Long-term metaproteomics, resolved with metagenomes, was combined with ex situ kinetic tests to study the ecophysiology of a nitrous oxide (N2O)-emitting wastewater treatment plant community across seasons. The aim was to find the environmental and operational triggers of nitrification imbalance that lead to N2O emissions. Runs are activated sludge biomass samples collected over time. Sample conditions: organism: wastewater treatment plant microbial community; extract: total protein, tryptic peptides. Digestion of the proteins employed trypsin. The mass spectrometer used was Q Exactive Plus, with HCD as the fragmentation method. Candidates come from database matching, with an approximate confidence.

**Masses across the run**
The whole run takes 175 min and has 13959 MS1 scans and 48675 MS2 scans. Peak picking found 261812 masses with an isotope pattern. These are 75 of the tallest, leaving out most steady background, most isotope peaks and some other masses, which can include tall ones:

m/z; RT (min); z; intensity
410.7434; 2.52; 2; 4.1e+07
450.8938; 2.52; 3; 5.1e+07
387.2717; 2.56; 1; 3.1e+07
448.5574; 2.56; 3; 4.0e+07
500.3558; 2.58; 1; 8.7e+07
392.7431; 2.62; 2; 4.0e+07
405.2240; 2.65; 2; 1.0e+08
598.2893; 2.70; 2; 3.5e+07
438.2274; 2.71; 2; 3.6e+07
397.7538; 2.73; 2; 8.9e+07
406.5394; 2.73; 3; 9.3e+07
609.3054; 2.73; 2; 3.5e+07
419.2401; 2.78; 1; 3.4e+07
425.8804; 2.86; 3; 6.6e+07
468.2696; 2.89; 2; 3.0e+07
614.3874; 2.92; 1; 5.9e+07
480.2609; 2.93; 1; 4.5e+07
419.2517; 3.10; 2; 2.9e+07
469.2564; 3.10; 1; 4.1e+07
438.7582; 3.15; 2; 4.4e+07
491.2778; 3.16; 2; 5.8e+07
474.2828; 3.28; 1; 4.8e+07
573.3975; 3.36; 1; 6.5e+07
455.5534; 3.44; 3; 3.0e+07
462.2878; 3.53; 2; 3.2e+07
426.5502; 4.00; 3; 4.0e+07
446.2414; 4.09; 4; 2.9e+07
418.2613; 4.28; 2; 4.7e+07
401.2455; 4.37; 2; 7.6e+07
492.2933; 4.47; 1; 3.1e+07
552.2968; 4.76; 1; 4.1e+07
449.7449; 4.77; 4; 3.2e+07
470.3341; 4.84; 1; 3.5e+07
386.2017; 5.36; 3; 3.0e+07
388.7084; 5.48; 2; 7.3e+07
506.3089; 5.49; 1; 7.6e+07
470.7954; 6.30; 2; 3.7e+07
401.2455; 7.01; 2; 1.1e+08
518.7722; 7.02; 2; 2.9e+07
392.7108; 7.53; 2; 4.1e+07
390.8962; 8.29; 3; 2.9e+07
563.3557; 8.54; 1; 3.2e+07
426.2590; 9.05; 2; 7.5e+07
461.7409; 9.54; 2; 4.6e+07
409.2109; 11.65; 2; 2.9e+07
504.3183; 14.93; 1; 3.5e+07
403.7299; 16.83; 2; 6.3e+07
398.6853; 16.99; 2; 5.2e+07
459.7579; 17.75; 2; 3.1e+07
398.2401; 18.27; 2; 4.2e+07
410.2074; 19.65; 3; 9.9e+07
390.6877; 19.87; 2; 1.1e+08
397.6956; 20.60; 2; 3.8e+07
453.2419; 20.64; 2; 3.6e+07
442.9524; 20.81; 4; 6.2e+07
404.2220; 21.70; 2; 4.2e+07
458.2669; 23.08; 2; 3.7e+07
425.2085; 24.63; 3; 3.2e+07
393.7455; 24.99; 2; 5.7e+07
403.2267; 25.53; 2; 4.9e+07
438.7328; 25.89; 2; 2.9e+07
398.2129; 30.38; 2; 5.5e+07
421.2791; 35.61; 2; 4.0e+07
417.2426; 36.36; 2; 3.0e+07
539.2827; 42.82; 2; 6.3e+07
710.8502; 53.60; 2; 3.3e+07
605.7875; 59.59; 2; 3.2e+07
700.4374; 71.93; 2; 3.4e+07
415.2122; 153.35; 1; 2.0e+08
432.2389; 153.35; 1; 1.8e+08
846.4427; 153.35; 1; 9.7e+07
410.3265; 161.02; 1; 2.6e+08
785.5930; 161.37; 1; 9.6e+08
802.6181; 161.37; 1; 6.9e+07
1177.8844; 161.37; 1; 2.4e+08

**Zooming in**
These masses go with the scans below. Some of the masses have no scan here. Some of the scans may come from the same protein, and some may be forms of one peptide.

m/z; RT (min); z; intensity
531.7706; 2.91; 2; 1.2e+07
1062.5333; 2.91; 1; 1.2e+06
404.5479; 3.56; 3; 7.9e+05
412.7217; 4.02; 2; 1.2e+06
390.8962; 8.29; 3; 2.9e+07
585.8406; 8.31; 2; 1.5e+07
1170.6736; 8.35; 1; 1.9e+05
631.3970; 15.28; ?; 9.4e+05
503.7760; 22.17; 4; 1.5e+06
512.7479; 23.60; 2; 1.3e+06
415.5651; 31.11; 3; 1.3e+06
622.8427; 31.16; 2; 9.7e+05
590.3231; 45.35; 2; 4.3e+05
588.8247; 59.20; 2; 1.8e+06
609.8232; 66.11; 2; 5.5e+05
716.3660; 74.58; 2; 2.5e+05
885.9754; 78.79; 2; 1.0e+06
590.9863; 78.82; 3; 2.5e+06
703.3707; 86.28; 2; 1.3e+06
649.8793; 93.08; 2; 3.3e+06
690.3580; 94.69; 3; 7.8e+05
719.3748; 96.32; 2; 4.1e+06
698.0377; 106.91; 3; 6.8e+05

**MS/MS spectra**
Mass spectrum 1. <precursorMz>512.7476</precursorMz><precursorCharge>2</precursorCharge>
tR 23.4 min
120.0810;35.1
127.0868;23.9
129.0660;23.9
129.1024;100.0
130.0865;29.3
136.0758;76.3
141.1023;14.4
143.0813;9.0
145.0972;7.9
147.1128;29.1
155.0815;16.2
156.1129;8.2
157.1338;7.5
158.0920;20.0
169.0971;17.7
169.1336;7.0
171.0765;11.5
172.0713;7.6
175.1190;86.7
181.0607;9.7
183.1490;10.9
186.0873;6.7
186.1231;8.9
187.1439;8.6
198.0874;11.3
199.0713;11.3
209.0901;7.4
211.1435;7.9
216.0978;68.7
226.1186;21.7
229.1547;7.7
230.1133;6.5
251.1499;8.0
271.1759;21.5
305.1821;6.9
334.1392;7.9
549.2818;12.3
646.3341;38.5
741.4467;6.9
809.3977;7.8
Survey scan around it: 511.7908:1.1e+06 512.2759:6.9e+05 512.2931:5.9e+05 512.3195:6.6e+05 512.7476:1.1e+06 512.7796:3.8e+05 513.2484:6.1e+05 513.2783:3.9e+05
Peaks accounted for: y1 +R 175.1190, y5 549.2818, y6 +P 646.3341, y7 +Y 809.3977, b2 +TN 216.0978, y1-17 158.0920, b2-18 198.0874, b2-17 199.0713, internal PA-28 141.1023, internal PA 169.0971, imm(Y) 136.0758
Likeliest peptide: TNYPAMTAR
Match confidence: 0.85
Runners-up: another sequence or form [0.15]
From: Ketol-acid reductoisomerase (NADP(+)) (ilvC, A0A5S4ERW4, Candidatus Accumulibacter)

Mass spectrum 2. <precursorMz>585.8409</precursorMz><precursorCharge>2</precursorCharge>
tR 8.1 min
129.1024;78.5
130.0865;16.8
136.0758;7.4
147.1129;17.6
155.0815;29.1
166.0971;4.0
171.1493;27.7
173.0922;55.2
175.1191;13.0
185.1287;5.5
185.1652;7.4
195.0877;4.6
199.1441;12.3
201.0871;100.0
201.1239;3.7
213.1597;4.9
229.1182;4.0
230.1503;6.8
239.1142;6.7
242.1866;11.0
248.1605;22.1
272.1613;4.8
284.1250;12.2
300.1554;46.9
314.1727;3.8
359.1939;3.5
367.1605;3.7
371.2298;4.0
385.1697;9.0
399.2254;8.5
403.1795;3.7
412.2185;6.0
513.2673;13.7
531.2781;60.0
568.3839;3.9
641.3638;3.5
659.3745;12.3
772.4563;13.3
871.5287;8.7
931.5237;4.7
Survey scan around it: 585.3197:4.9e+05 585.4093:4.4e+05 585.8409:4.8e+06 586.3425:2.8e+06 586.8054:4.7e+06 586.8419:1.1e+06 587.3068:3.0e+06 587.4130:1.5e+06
Peaks accounted for: y1 +K 147.1129, y2 +T 248.1605, y5 +PGE 531.2781, y6 +K 659.3745, y7 +L 772.4563, y8 +V 871.5287, b2 +AE 201.0871, b3 +V 300.1554, b4 +V 399.2254, y1-18 129.1024, y1-17 130.0865, y2-18 230.1503, y3-18 359.1939, y5-18 513.2673, y6-18 641.3638, a2 173.0922, a3 272.1613, a4 371.2298, internal PG 155.0815, internal VV-28 171.1493, internal VL-28 185.1652, internal VV 199.1441, internal EV-28 201.1239, internal VL 213.1597, internal EV 229.1182, internal LK 242.1866, internal PGE 284.1250, internal PGET 385.1697, internal KPGE 412.2185
Likeliest peptide: AEVVLKPGETK
Match confidence: 0.99
From: EfeO-type cupredoxin-like domain-containing protein (NSPZN2_10643, A0ABM8QJ67, Nitrospira defluvii)

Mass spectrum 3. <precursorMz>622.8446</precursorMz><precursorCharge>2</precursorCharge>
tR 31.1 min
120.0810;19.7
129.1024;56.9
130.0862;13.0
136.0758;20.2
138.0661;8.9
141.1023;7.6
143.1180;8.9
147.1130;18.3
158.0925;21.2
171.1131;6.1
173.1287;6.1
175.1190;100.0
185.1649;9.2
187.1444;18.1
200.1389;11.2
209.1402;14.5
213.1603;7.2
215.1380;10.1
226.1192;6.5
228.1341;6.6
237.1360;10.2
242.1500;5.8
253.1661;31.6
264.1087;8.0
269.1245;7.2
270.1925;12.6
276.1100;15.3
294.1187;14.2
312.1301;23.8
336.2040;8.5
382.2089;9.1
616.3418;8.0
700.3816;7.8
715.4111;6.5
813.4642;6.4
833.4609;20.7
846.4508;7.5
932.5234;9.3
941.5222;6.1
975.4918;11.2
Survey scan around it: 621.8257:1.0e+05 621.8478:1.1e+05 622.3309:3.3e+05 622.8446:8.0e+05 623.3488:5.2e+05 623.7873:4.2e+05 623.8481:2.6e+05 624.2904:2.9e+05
Peaks accounted for: y1 +R 175.1190, y5 616.3418, y6 +V 715.4111, y7 +M 846.4508, y8 +E 975.4918, b2 +LR 270.1925, b6 700.3816, b7 +L 813.4642, b8 +Q 941.5222, y1-17 158.0925, b2-17 253.1661, b3-17 382.2089
Likeliest peptide: LREMVALQER
Match confidence: 0.99
From: Hydroxylamine oxidoreductase (SAMN05421863_11413, A0A1I4X7U1, Nitrosomonas communis)

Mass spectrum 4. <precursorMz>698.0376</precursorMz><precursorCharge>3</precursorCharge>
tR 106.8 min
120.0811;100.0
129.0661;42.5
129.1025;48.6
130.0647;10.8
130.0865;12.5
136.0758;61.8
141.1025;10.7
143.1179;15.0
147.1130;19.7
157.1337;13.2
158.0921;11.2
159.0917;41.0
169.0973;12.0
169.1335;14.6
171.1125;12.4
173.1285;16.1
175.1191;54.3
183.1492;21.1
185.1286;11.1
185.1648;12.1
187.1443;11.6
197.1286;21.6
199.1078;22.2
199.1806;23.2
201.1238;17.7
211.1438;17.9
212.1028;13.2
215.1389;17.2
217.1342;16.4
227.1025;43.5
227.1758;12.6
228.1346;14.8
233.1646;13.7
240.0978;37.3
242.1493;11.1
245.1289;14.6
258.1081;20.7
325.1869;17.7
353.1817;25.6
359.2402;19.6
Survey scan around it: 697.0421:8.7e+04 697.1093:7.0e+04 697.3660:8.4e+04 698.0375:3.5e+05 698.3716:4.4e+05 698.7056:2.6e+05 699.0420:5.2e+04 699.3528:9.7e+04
Peaks accounted for: y1 +R 175.1191, y3 +AL 359.2402, b2 +EQ 258.1081, y1-17 158.0921, b2-18 240.0978, b3-18 353.1817, imm(F) 120.0811, imm(Y) 136.0758
Likeliest peptide: EQIIFPEIEYDKIDALR
Match confidence: 0.60
Runners-up: another sequence or form [0.40]
From: a variant or close relative of Large ribosomal subunit protein uL5 (rplE, A0A5S4EL01, Candidatus Accumulibacter), if the peptide is right

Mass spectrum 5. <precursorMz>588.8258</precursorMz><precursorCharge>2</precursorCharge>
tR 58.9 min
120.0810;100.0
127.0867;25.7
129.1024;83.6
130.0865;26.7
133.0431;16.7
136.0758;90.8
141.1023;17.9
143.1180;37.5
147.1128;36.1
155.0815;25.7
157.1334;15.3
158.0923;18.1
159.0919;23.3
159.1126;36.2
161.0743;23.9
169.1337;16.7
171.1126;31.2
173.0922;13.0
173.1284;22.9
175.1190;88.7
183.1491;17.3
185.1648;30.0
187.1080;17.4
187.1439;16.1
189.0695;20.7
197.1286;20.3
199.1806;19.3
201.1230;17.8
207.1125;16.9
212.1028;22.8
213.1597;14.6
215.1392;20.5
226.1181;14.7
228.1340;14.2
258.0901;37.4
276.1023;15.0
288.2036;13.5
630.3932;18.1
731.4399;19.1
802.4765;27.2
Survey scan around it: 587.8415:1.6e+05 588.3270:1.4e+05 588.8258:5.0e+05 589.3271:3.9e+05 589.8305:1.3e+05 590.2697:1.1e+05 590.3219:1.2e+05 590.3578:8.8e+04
Peaks accounted for: y1 +R 175.1190, y6 630.3932, y7 +T 731.4399, y8 +A 802.4765, b2 +GM 189.0695, b3 +S 276.1023, y1-17 158.0923, b3-18 258.0901, a2 161.0743
Likeliest peptide: GMSVATGILTAR
Match confidence: 0.99
From: Pyruvate, phosphate dikinase (CRU78_13630, A0A6A7RVL7, Candidatus Accumulibacter)

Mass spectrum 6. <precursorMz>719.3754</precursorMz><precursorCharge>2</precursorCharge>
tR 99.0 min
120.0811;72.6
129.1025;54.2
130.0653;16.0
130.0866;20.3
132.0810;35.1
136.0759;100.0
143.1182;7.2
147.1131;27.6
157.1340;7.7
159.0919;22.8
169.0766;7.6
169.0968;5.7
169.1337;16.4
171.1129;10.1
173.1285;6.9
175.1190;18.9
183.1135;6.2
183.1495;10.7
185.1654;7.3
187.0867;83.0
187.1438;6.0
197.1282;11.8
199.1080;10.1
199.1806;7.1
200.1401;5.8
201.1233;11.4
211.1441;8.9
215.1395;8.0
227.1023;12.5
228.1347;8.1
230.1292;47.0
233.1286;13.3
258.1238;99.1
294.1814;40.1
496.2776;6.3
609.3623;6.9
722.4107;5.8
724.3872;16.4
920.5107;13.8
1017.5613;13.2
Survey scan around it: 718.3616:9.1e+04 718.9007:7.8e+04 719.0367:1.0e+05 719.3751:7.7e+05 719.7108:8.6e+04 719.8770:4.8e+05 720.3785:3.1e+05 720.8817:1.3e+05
Peaks accounted for: y1 +K 147.1131, y2 +F 294.1814, y6 722.4107, y8 +PT 920.5107, y9 +P 1017.5613, b2 +AW 258.1238, y1-18 129.1025, y1-17 130.0866, a2 230.1292, internal PT-28 171.1129, internal TV-28 173.1285, internal TV-18 183.1135, internal PT 199.1080, internal TV 201.1233, internal PPTTV 496.2776, internal PPTTVI 609.3623, imm(F) 120.0811, imm(Y) 136.0759, imm(W) 159.0919
Likeliest peptide: AWYPPTTVIDFK
Match confidence: 0.99
From: EfeO-type cupredoxin-like domain-containing protein (NSPZN2_10643, A0ABM8QJ67, Nitrospira defluvii)

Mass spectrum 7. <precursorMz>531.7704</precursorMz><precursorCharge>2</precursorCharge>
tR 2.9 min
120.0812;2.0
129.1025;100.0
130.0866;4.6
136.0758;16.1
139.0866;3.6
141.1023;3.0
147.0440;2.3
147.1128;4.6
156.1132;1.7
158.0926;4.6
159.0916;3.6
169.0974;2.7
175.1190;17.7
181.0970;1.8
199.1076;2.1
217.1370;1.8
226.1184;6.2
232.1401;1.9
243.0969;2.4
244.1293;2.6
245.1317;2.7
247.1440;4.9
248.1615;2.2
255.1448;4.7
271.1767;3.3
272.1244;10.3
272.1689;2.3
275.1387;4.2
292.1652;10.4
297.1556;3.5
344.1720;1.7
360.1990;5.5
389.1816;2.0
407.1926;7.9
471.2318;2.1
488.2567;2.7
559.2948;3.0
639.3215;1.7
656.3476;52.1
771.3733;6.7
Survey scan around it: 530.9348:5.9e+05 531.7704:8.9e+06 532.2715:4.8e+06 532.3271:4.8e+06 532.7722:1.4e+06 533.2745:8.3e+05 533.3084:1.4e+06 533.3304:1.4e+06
Peaks accounted for: y1 +R 175.1190, y2 +G 232.1401, y4 +GA 360.1990, y5 +Q 488.2567, y6 +A 559.2948, y7 +P 656.3476, y8 +D 771.3733, b2 +YK 292.1652, b3 +D 407.1926, y1-17 158.0926, y5-17 471.2318, y7-17 639.3215, b2-17 275.1387, b3-18 389.1816, internal PA-28 141.1023, internal PA 169.0974, internal KD 244.1293, internal PAQ 297.1556, imm(Y) 136.0758
Likeliest peptide: YKDPAQGAGR
Match confidence: 0.99
From: Hydroxylamine oxidoreductase (SAMN05421863_11413, A0A1I4X7U1, Nitrosomonas communis)

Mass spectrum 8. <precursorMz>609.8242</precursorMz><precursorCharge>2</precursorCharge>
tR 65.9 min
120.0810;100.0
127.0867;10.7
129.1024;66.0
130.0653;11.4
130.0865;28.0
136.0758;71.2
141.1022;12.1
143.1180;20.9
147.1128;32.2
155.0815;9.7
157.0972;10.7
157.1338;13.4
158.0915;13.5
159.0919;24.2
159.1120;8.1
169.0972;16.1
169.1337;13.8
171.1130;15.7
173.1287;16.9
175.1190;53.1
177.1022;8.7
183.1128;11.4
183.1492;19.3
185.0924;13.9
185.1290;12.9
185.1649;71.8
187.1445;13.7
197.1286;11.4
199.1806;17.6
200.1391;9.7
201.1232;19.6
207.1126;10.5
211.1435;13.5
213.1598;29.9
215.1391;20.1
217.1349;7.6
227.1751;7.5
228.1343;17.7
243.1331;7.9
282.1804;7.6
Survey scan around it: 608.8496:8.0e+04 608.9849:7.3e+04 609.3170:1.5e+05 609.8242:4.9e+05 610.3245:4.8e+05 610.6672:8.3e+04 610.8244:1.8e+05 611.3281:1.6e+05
Peaks accounted for: y1 +K 147.1128, b2 +VL 213.1598, y1-18 129.1024, y1-17 130.0865, a2 185.1649
Likeliest peptide: VLENAMSDLVK
Match confidence: 0.60
Runners-up: another sequence or form [0.40]
From: Large ribosomal subunit protein uL5 (rplE, A0A5S4EL01, Candidatus Accumulibacter), if the peptide is right

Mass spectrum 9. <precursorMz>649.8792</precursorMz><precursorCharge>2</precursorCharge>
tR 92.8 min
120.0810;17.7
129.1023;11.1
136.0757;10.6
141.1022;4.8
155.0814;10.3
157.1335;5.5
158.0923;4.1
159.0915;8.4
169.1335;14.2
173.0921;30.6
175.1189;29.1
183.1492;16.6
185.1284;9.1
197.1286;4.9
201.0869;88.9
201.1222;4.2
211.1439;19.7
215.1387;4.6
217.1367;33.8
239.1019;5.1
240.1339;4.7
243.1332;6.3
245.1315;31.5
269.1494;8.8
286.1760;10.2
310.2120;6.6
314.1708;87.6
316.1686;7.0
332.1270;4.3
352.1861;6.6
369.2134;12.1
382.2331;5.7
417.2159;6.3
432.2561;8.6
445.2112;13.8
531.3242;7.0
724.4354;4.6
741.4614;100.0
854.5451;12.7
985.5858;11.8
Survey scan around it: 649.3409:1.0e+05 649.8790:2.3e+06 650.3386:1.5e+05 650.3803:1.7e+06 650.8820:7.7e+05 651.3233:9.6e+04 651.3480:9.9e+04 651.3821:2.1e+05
Peaks accounted for: y1 +R 175.1189, y4 +GTV 432.2561, y5 +V 531.3242, y7 +PL 741.4614, y8 +I 854.5451, y9 +M 985.5858, b2 +AE 201.0869, b3 +I 314.1708, b4 +M 445.2112, y1-17 158.0923, y7-17 724.4354, a2 173.0921, a3 286.1760, a4 417.2159, internal IP-28 183.1492, internal TV 201.1222, internal IP 211.1439, internal EI-28 215.1387, internal IM-28 217.1367, internal EI 243.1332, internal IM 245.1315, internal PLV 310.2120
Likeliest peptide: AEIMIPLVGTVR
Match confidence: 0.99
From: a variant or close relative of Pyruvate, phosphate dikinase (CRU78_13630, A0A6A7RVL7, Candidatus Accumulibacter)

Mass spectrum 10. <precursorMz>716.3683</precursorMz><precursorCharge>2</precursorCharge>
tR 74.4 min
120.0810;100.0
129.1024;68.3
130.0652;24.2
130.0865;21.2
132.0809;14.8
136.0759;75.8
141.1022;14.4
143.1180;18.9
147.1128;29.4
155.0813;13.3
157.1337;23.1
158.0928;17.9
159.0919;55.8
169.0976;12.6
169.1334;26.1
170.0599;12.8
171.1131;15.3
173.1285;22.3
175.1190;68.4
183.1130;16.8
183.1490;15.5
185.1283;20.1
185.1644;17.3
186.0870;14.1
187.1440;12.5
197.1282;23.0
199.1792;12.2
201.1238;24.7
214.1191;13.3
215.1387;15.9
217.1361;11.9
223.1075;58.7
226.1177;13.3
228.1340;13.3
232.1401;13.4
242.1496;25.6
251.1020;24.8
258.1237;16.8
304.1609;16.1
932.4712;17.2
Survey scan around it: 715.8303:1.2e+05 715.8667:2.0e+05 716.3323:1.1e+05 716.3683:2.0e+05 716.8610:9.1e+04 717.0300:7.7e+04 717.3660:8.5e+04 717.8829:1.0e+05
Peaks accounted for: y1 +R 175.1190, y2 +E 304.1609, y8 932.4712, b2 +WA 258.1237, y1-17 158.0928, imm(W) 159.0919
Likeliest peptide: WAQLALVSEEER selected as M+1
Match confidence: 0.45
Runners-up: another sequence or form [0.55]
From: a variant or close relative of Pyruvate, phosphate dikinase (CRU78_13630, A0A6A7RVL7, Candidatus Accumulibacter), if the peptide is right

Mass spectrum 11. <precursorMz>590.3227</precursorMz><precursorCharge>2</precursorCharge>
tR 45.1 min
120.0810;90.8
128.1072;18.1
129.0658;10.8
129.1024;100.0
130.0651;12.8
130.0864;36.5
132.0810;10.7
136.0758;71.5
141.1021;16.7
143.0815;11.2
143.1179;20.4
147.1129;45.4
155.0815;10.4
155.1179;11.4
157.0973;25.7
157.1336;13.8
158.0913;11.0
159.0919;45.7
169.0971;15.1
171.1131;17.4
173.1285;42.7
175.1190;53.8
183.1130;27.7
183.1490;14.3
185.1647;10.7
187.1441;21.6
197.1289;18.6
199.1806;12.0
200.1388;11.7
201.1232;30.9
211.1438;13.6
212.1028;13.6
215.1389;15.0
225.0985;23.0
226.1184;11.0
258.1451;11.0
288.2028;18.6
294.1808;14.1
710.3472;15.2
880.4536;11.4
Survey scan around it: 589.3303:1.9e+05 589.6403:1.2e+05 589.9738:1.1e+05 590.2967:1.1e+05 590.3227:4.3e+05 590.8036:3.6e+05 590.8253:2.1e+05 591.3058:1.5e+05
Peaks accounted for: y1 +K 147.1129, y2 +F 294.1808, y8 710.3472, y10 +GI 880.4536, b2 +VT 201.1232, y1-18 129.1024, y1-17 130.0864, b2-18 183.1130, a2 173.1285, internal TVG 258.1451, imm(F) 120.0810
Likeliest peptide: VTVGISGTGGGFK
Match confidence: 0.90
From: Phosphate-binding protein (SAMN05421863_102734, A0A1I4QMN0, Nitrosomonas communis)

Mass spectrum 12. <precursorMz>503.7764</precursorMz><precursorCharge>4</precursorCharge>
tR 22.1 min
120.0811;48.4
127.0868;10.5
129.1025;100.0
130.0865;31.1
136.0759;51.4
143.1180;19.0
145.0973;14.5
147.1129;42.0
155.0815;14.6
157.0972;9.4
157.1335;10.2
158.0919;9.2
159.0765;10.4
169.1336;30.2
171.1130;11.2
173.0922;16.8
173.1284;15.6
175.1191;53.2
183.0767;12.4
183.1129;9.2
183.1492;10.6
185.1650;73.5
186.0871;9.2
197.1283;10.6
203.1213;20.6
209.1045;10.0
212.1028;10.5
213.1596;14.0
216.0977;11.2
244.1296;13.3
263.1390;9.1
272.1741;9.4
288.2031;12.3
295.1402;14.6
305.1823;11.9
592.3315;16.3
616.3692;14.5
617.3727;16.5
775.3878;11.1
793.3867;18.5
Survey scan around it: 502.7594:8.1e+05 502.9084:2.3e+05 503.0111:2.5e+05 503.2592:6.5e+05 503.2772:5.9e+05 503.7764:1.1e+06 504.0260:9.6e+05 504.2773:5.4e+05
Peaks accounted for: y1 +K 147.1129, y6 592.3315, b2 +SQ 216.0977, y1-18 129.1025, y1-17 130.0865
Likeliest peptide: SQKHPVIAVTGSSGAGTSTVK
Match confidence: 0.60
Runners-up: another sequence or form [0.40]
From: Phosphoribulokinase (SAMN05421863_10447, A0A1I4SW40, Nitrosomonas communis), if the peptide is right

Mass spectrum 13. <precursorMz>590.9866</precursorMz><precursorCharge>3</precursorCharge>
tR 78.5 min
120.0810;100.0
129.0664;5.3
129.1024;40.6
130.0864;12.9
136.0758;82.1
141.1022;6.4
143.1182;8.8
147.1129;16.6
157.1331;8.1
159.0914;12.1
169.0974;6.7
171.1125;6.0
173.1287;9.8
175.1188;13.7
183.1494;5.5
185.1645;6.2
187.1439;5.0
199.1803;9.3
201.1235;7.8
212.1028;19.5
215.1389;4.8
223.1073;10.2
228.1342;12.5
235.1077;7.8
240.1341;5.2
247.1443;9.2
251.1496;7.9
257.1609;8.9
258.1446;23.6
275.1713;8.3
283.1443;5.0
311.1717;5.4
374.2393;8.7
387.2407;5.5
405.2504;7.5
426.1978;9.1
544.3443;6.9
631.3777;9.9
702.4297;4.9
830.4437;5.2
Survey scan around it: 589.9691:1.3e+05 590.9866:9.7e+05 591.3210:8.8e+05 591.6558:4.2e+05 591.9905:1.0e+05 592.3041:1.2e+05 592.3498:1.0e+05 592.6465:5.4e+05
Peaks accounted for: y1 +K 147.1129, y2 +Q 275.1713, y3 +V 374.2393, y5 +GI 544.3443, y6 +S 631.3777, b3 +KLY 405.2504, b7 830.4437, y1-18 129.1024, y1-17 130.0864, y2-18 257.1609, y2-17 258.1446, b3-18 387.2407, internal GI-28 143.1182, internal GI 171.1125, internal PN 212.1028, internal VQ 228.1342, internal PNV 311.1717, internal PNVD 426.1978, imm(F) 120.0810, imm(Y) 136.0758
Likeliest peptide: KLYPNVDFYSGIVQK
Match confidence: 0.99
From: Citrate synthase (gltA, A0A6A7RYD4, Candidatus Accumulibacter)

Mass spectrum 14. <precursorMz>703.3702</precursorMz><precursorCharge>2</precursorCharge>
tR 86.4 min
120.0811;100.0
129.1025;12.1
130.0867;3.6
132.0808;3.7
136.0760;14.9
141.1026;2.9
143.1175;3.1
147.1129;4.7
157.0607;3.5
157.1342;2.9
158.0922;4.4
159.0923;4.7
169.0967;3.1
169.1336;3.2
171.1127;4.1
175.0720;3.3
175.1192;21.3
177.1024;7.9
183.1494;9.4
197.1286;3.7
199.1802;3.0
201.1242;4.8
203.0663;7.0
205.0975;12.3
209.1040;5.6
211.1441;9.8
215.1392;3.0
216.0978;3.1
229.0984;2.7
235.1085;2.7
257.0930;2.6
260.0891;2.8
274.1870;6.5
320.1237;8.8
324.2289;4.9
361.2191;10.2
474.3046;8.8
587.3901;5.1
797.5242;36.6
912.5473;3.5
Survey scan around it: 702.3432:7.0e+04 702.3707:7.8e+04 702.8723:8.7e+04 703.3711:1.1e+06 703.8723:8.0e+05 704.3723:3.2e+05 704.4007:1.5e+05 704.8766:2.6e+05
Peaks accounted for: y1 +R 175.1192, y2 +V 274.1870, y3 +S 361.2191, y4 +L 474.3046, y5 +L 587.3901, y7 +PL 797.5242, y8 +D 912.5473, b2 +FG 205.0975, b3 +D 320.1237, y1-17 158.0922, a2 177.1024, internal SS-18 157.0607, internal SS 175.0720, internal PL-28 183.1494, internal LS 201.1242, internal DS 203.0663, internal PL 211.1441, internal GDS 260.0891, internal PLL 324.2289, imm(F) 120.0811
Likeliest peptide: FGDSSDPLLLSVR
Match confidence: 0.99
From: Pyruvate, phosphate dikinase (CRU78_13630, A0A6A7RVL7, Candidatus Accumulibacter)

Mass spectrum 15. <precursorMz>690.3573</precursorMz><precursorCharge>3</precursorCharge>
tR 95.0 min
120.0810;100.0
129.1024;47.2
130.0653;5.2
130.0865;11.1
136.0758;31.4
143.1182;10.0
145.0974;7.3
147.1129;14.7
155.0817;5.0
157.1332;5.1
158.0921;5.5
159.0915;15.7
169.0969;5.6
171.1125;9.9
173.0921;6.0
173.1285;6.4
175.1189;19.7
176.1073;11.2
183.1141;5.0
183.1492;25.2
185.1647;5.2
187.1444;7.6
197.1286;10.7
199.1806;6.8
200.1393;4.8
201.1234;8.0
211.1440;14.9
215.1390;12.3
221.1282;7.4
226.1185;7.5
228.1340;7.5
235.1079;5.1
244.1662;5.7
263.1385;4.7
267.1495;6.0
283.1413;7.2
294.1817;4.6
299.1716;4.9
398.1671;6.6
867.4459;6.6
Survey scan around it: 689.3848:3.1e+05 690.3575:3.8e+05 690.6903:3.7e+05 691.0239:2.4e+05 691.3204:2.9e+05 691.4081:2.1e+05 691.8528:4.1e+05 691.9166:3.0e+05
Peaks accounted for: y1 +K 147.1129, y7 867.4459, b2 +TA 173.0921, b5^2 +KPG 228.1340, y1-18 129.1024, y1-17 130.0865, b2-18 155.0817, a2 145.0974, internal PGQ 283.1413, internal PGQD 398.1671, imm(F) 120.0810, imm(Y) 136.0758
Likeliest peptide: TAKPGQDFFPLTVDYIEK
Match confidence: 0.60
Runners-up: another sequence or form [0.40]
From: Polyribonucleotide nucleotidyltransferase (pnp, A0A6A7RQR7, Candidatus Accumulibacter), if the peptide is right

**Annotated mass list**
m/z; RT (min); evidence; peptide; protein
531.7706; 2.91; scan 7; YKDPAQGAGR; Hydroxylamine oxidoreductase (A0A1I4X7U1)
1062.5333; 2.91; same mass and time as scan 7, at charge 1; YKDPAQGAGR; Hydroxylamine oxidoreductase (A0A1I4X7U1)
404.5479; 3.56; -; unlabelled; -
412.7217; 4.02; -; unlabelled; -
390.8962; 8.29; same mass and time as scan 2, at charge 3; AEVVLKPGETK; EfeO-type cupredoxin-like domain-containing protein (A0ABM8QJ67)
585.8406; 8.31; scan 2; AEVVLKPGETK; EfeO-type cupredoxin-like domain-containing protein (A0ABM8QJ67)
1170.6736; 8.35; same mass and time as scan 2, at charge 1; AEVVLKPGETK; EfeO-type cupredoxin-like domain-containing protein (A0ABM8QJ67)
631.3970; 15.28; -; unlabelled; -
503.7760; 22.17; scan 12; SQKHPVIAVTGSSGAGTSTVK (uncertain); Phosphoribulokinase (A0A1I4SW40), if the peptide is right
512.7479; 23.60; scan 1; TNYPAMTAR; ilvC
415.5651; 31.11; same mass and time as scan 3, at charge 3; LREMVALQER; Hydroxylamine oxidoreductase (A0A1I4X7U1)
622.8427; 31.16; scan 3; LREMVALQER; Hydroxylamine oxidoreductase (A0A1I4X7U1)
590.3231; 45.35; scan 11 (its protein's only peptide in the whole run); VTVGISGTGGGFK; Phosphate-binding protein (A0A1I4QMN0) (rests on one peptide)
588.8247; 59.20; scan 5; GMSVATGILTAR; Pyruvate, phosphate dikinase (A0A6A7RVL7)
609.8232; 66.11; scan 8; VLENAMSDLVK (uncertain); rplE, if the peptide is right
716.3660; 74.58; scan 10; WAQLALVSEEER selected as M+1 (only a guess); a variant or close relative of Pyruvate, phosphate dikinase (A0A6A7RVL7), if the peptide is right
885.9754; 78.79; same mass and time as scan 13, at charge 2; KLYPNVDFYSGIVQK; gltA
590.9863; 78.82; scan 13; KLYPNVDFYSGIVQK; gltA
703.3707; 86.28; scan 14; FGDSSDPLLLSVR; Pyruvate, phosphate dikinase (A0A6A7RVL7)
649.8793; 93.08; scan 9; AEIMIPLVGTVR; a variant or close relative of Pyruvate, phosphate dikinase (A0A6A7RVL7)
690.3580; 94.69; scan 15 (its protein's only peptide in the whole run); TAKPGQDFFPLTVDYIEK (uncertain); pnp, if the peptide is right (rests on one peptide)
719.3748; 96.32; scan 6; AWYPPTTVIDFK; EfeO-type cupredoxin-like domain-containing protein (A0ABM8QJ67)
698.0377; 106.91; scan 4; EQIIFPEIEYDKIDALR (uncertain); a variant or close relative of rplE, if the peptide is right

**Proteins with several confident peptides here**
- Scans 2 and 6: 2 peptides of EfeO-type cupredoxin-like domain-containing protein (NSPZN2_10643, A0ABM8QJ67, Nitrospira defluvii). These scans cover residues 64-75 and 112-122 of its 159 residues.
- Scans 3 and 7: 2 peptides of Hydroxylamine oxidoreductase (SAMN05421863_11413, A0A1I4X7U1, Nitrosomonas communis). These scans cover residues 57-66 and 512-521 of its 570 residues.
- Scans 5, 9 and 14: 3 peptides of Pyruvate, phosphate dikinase (CRU78_13630, A0A6A7RVL7, Candidatus Accumulibacter) or of its close relatives. Scan 10 may belong here too.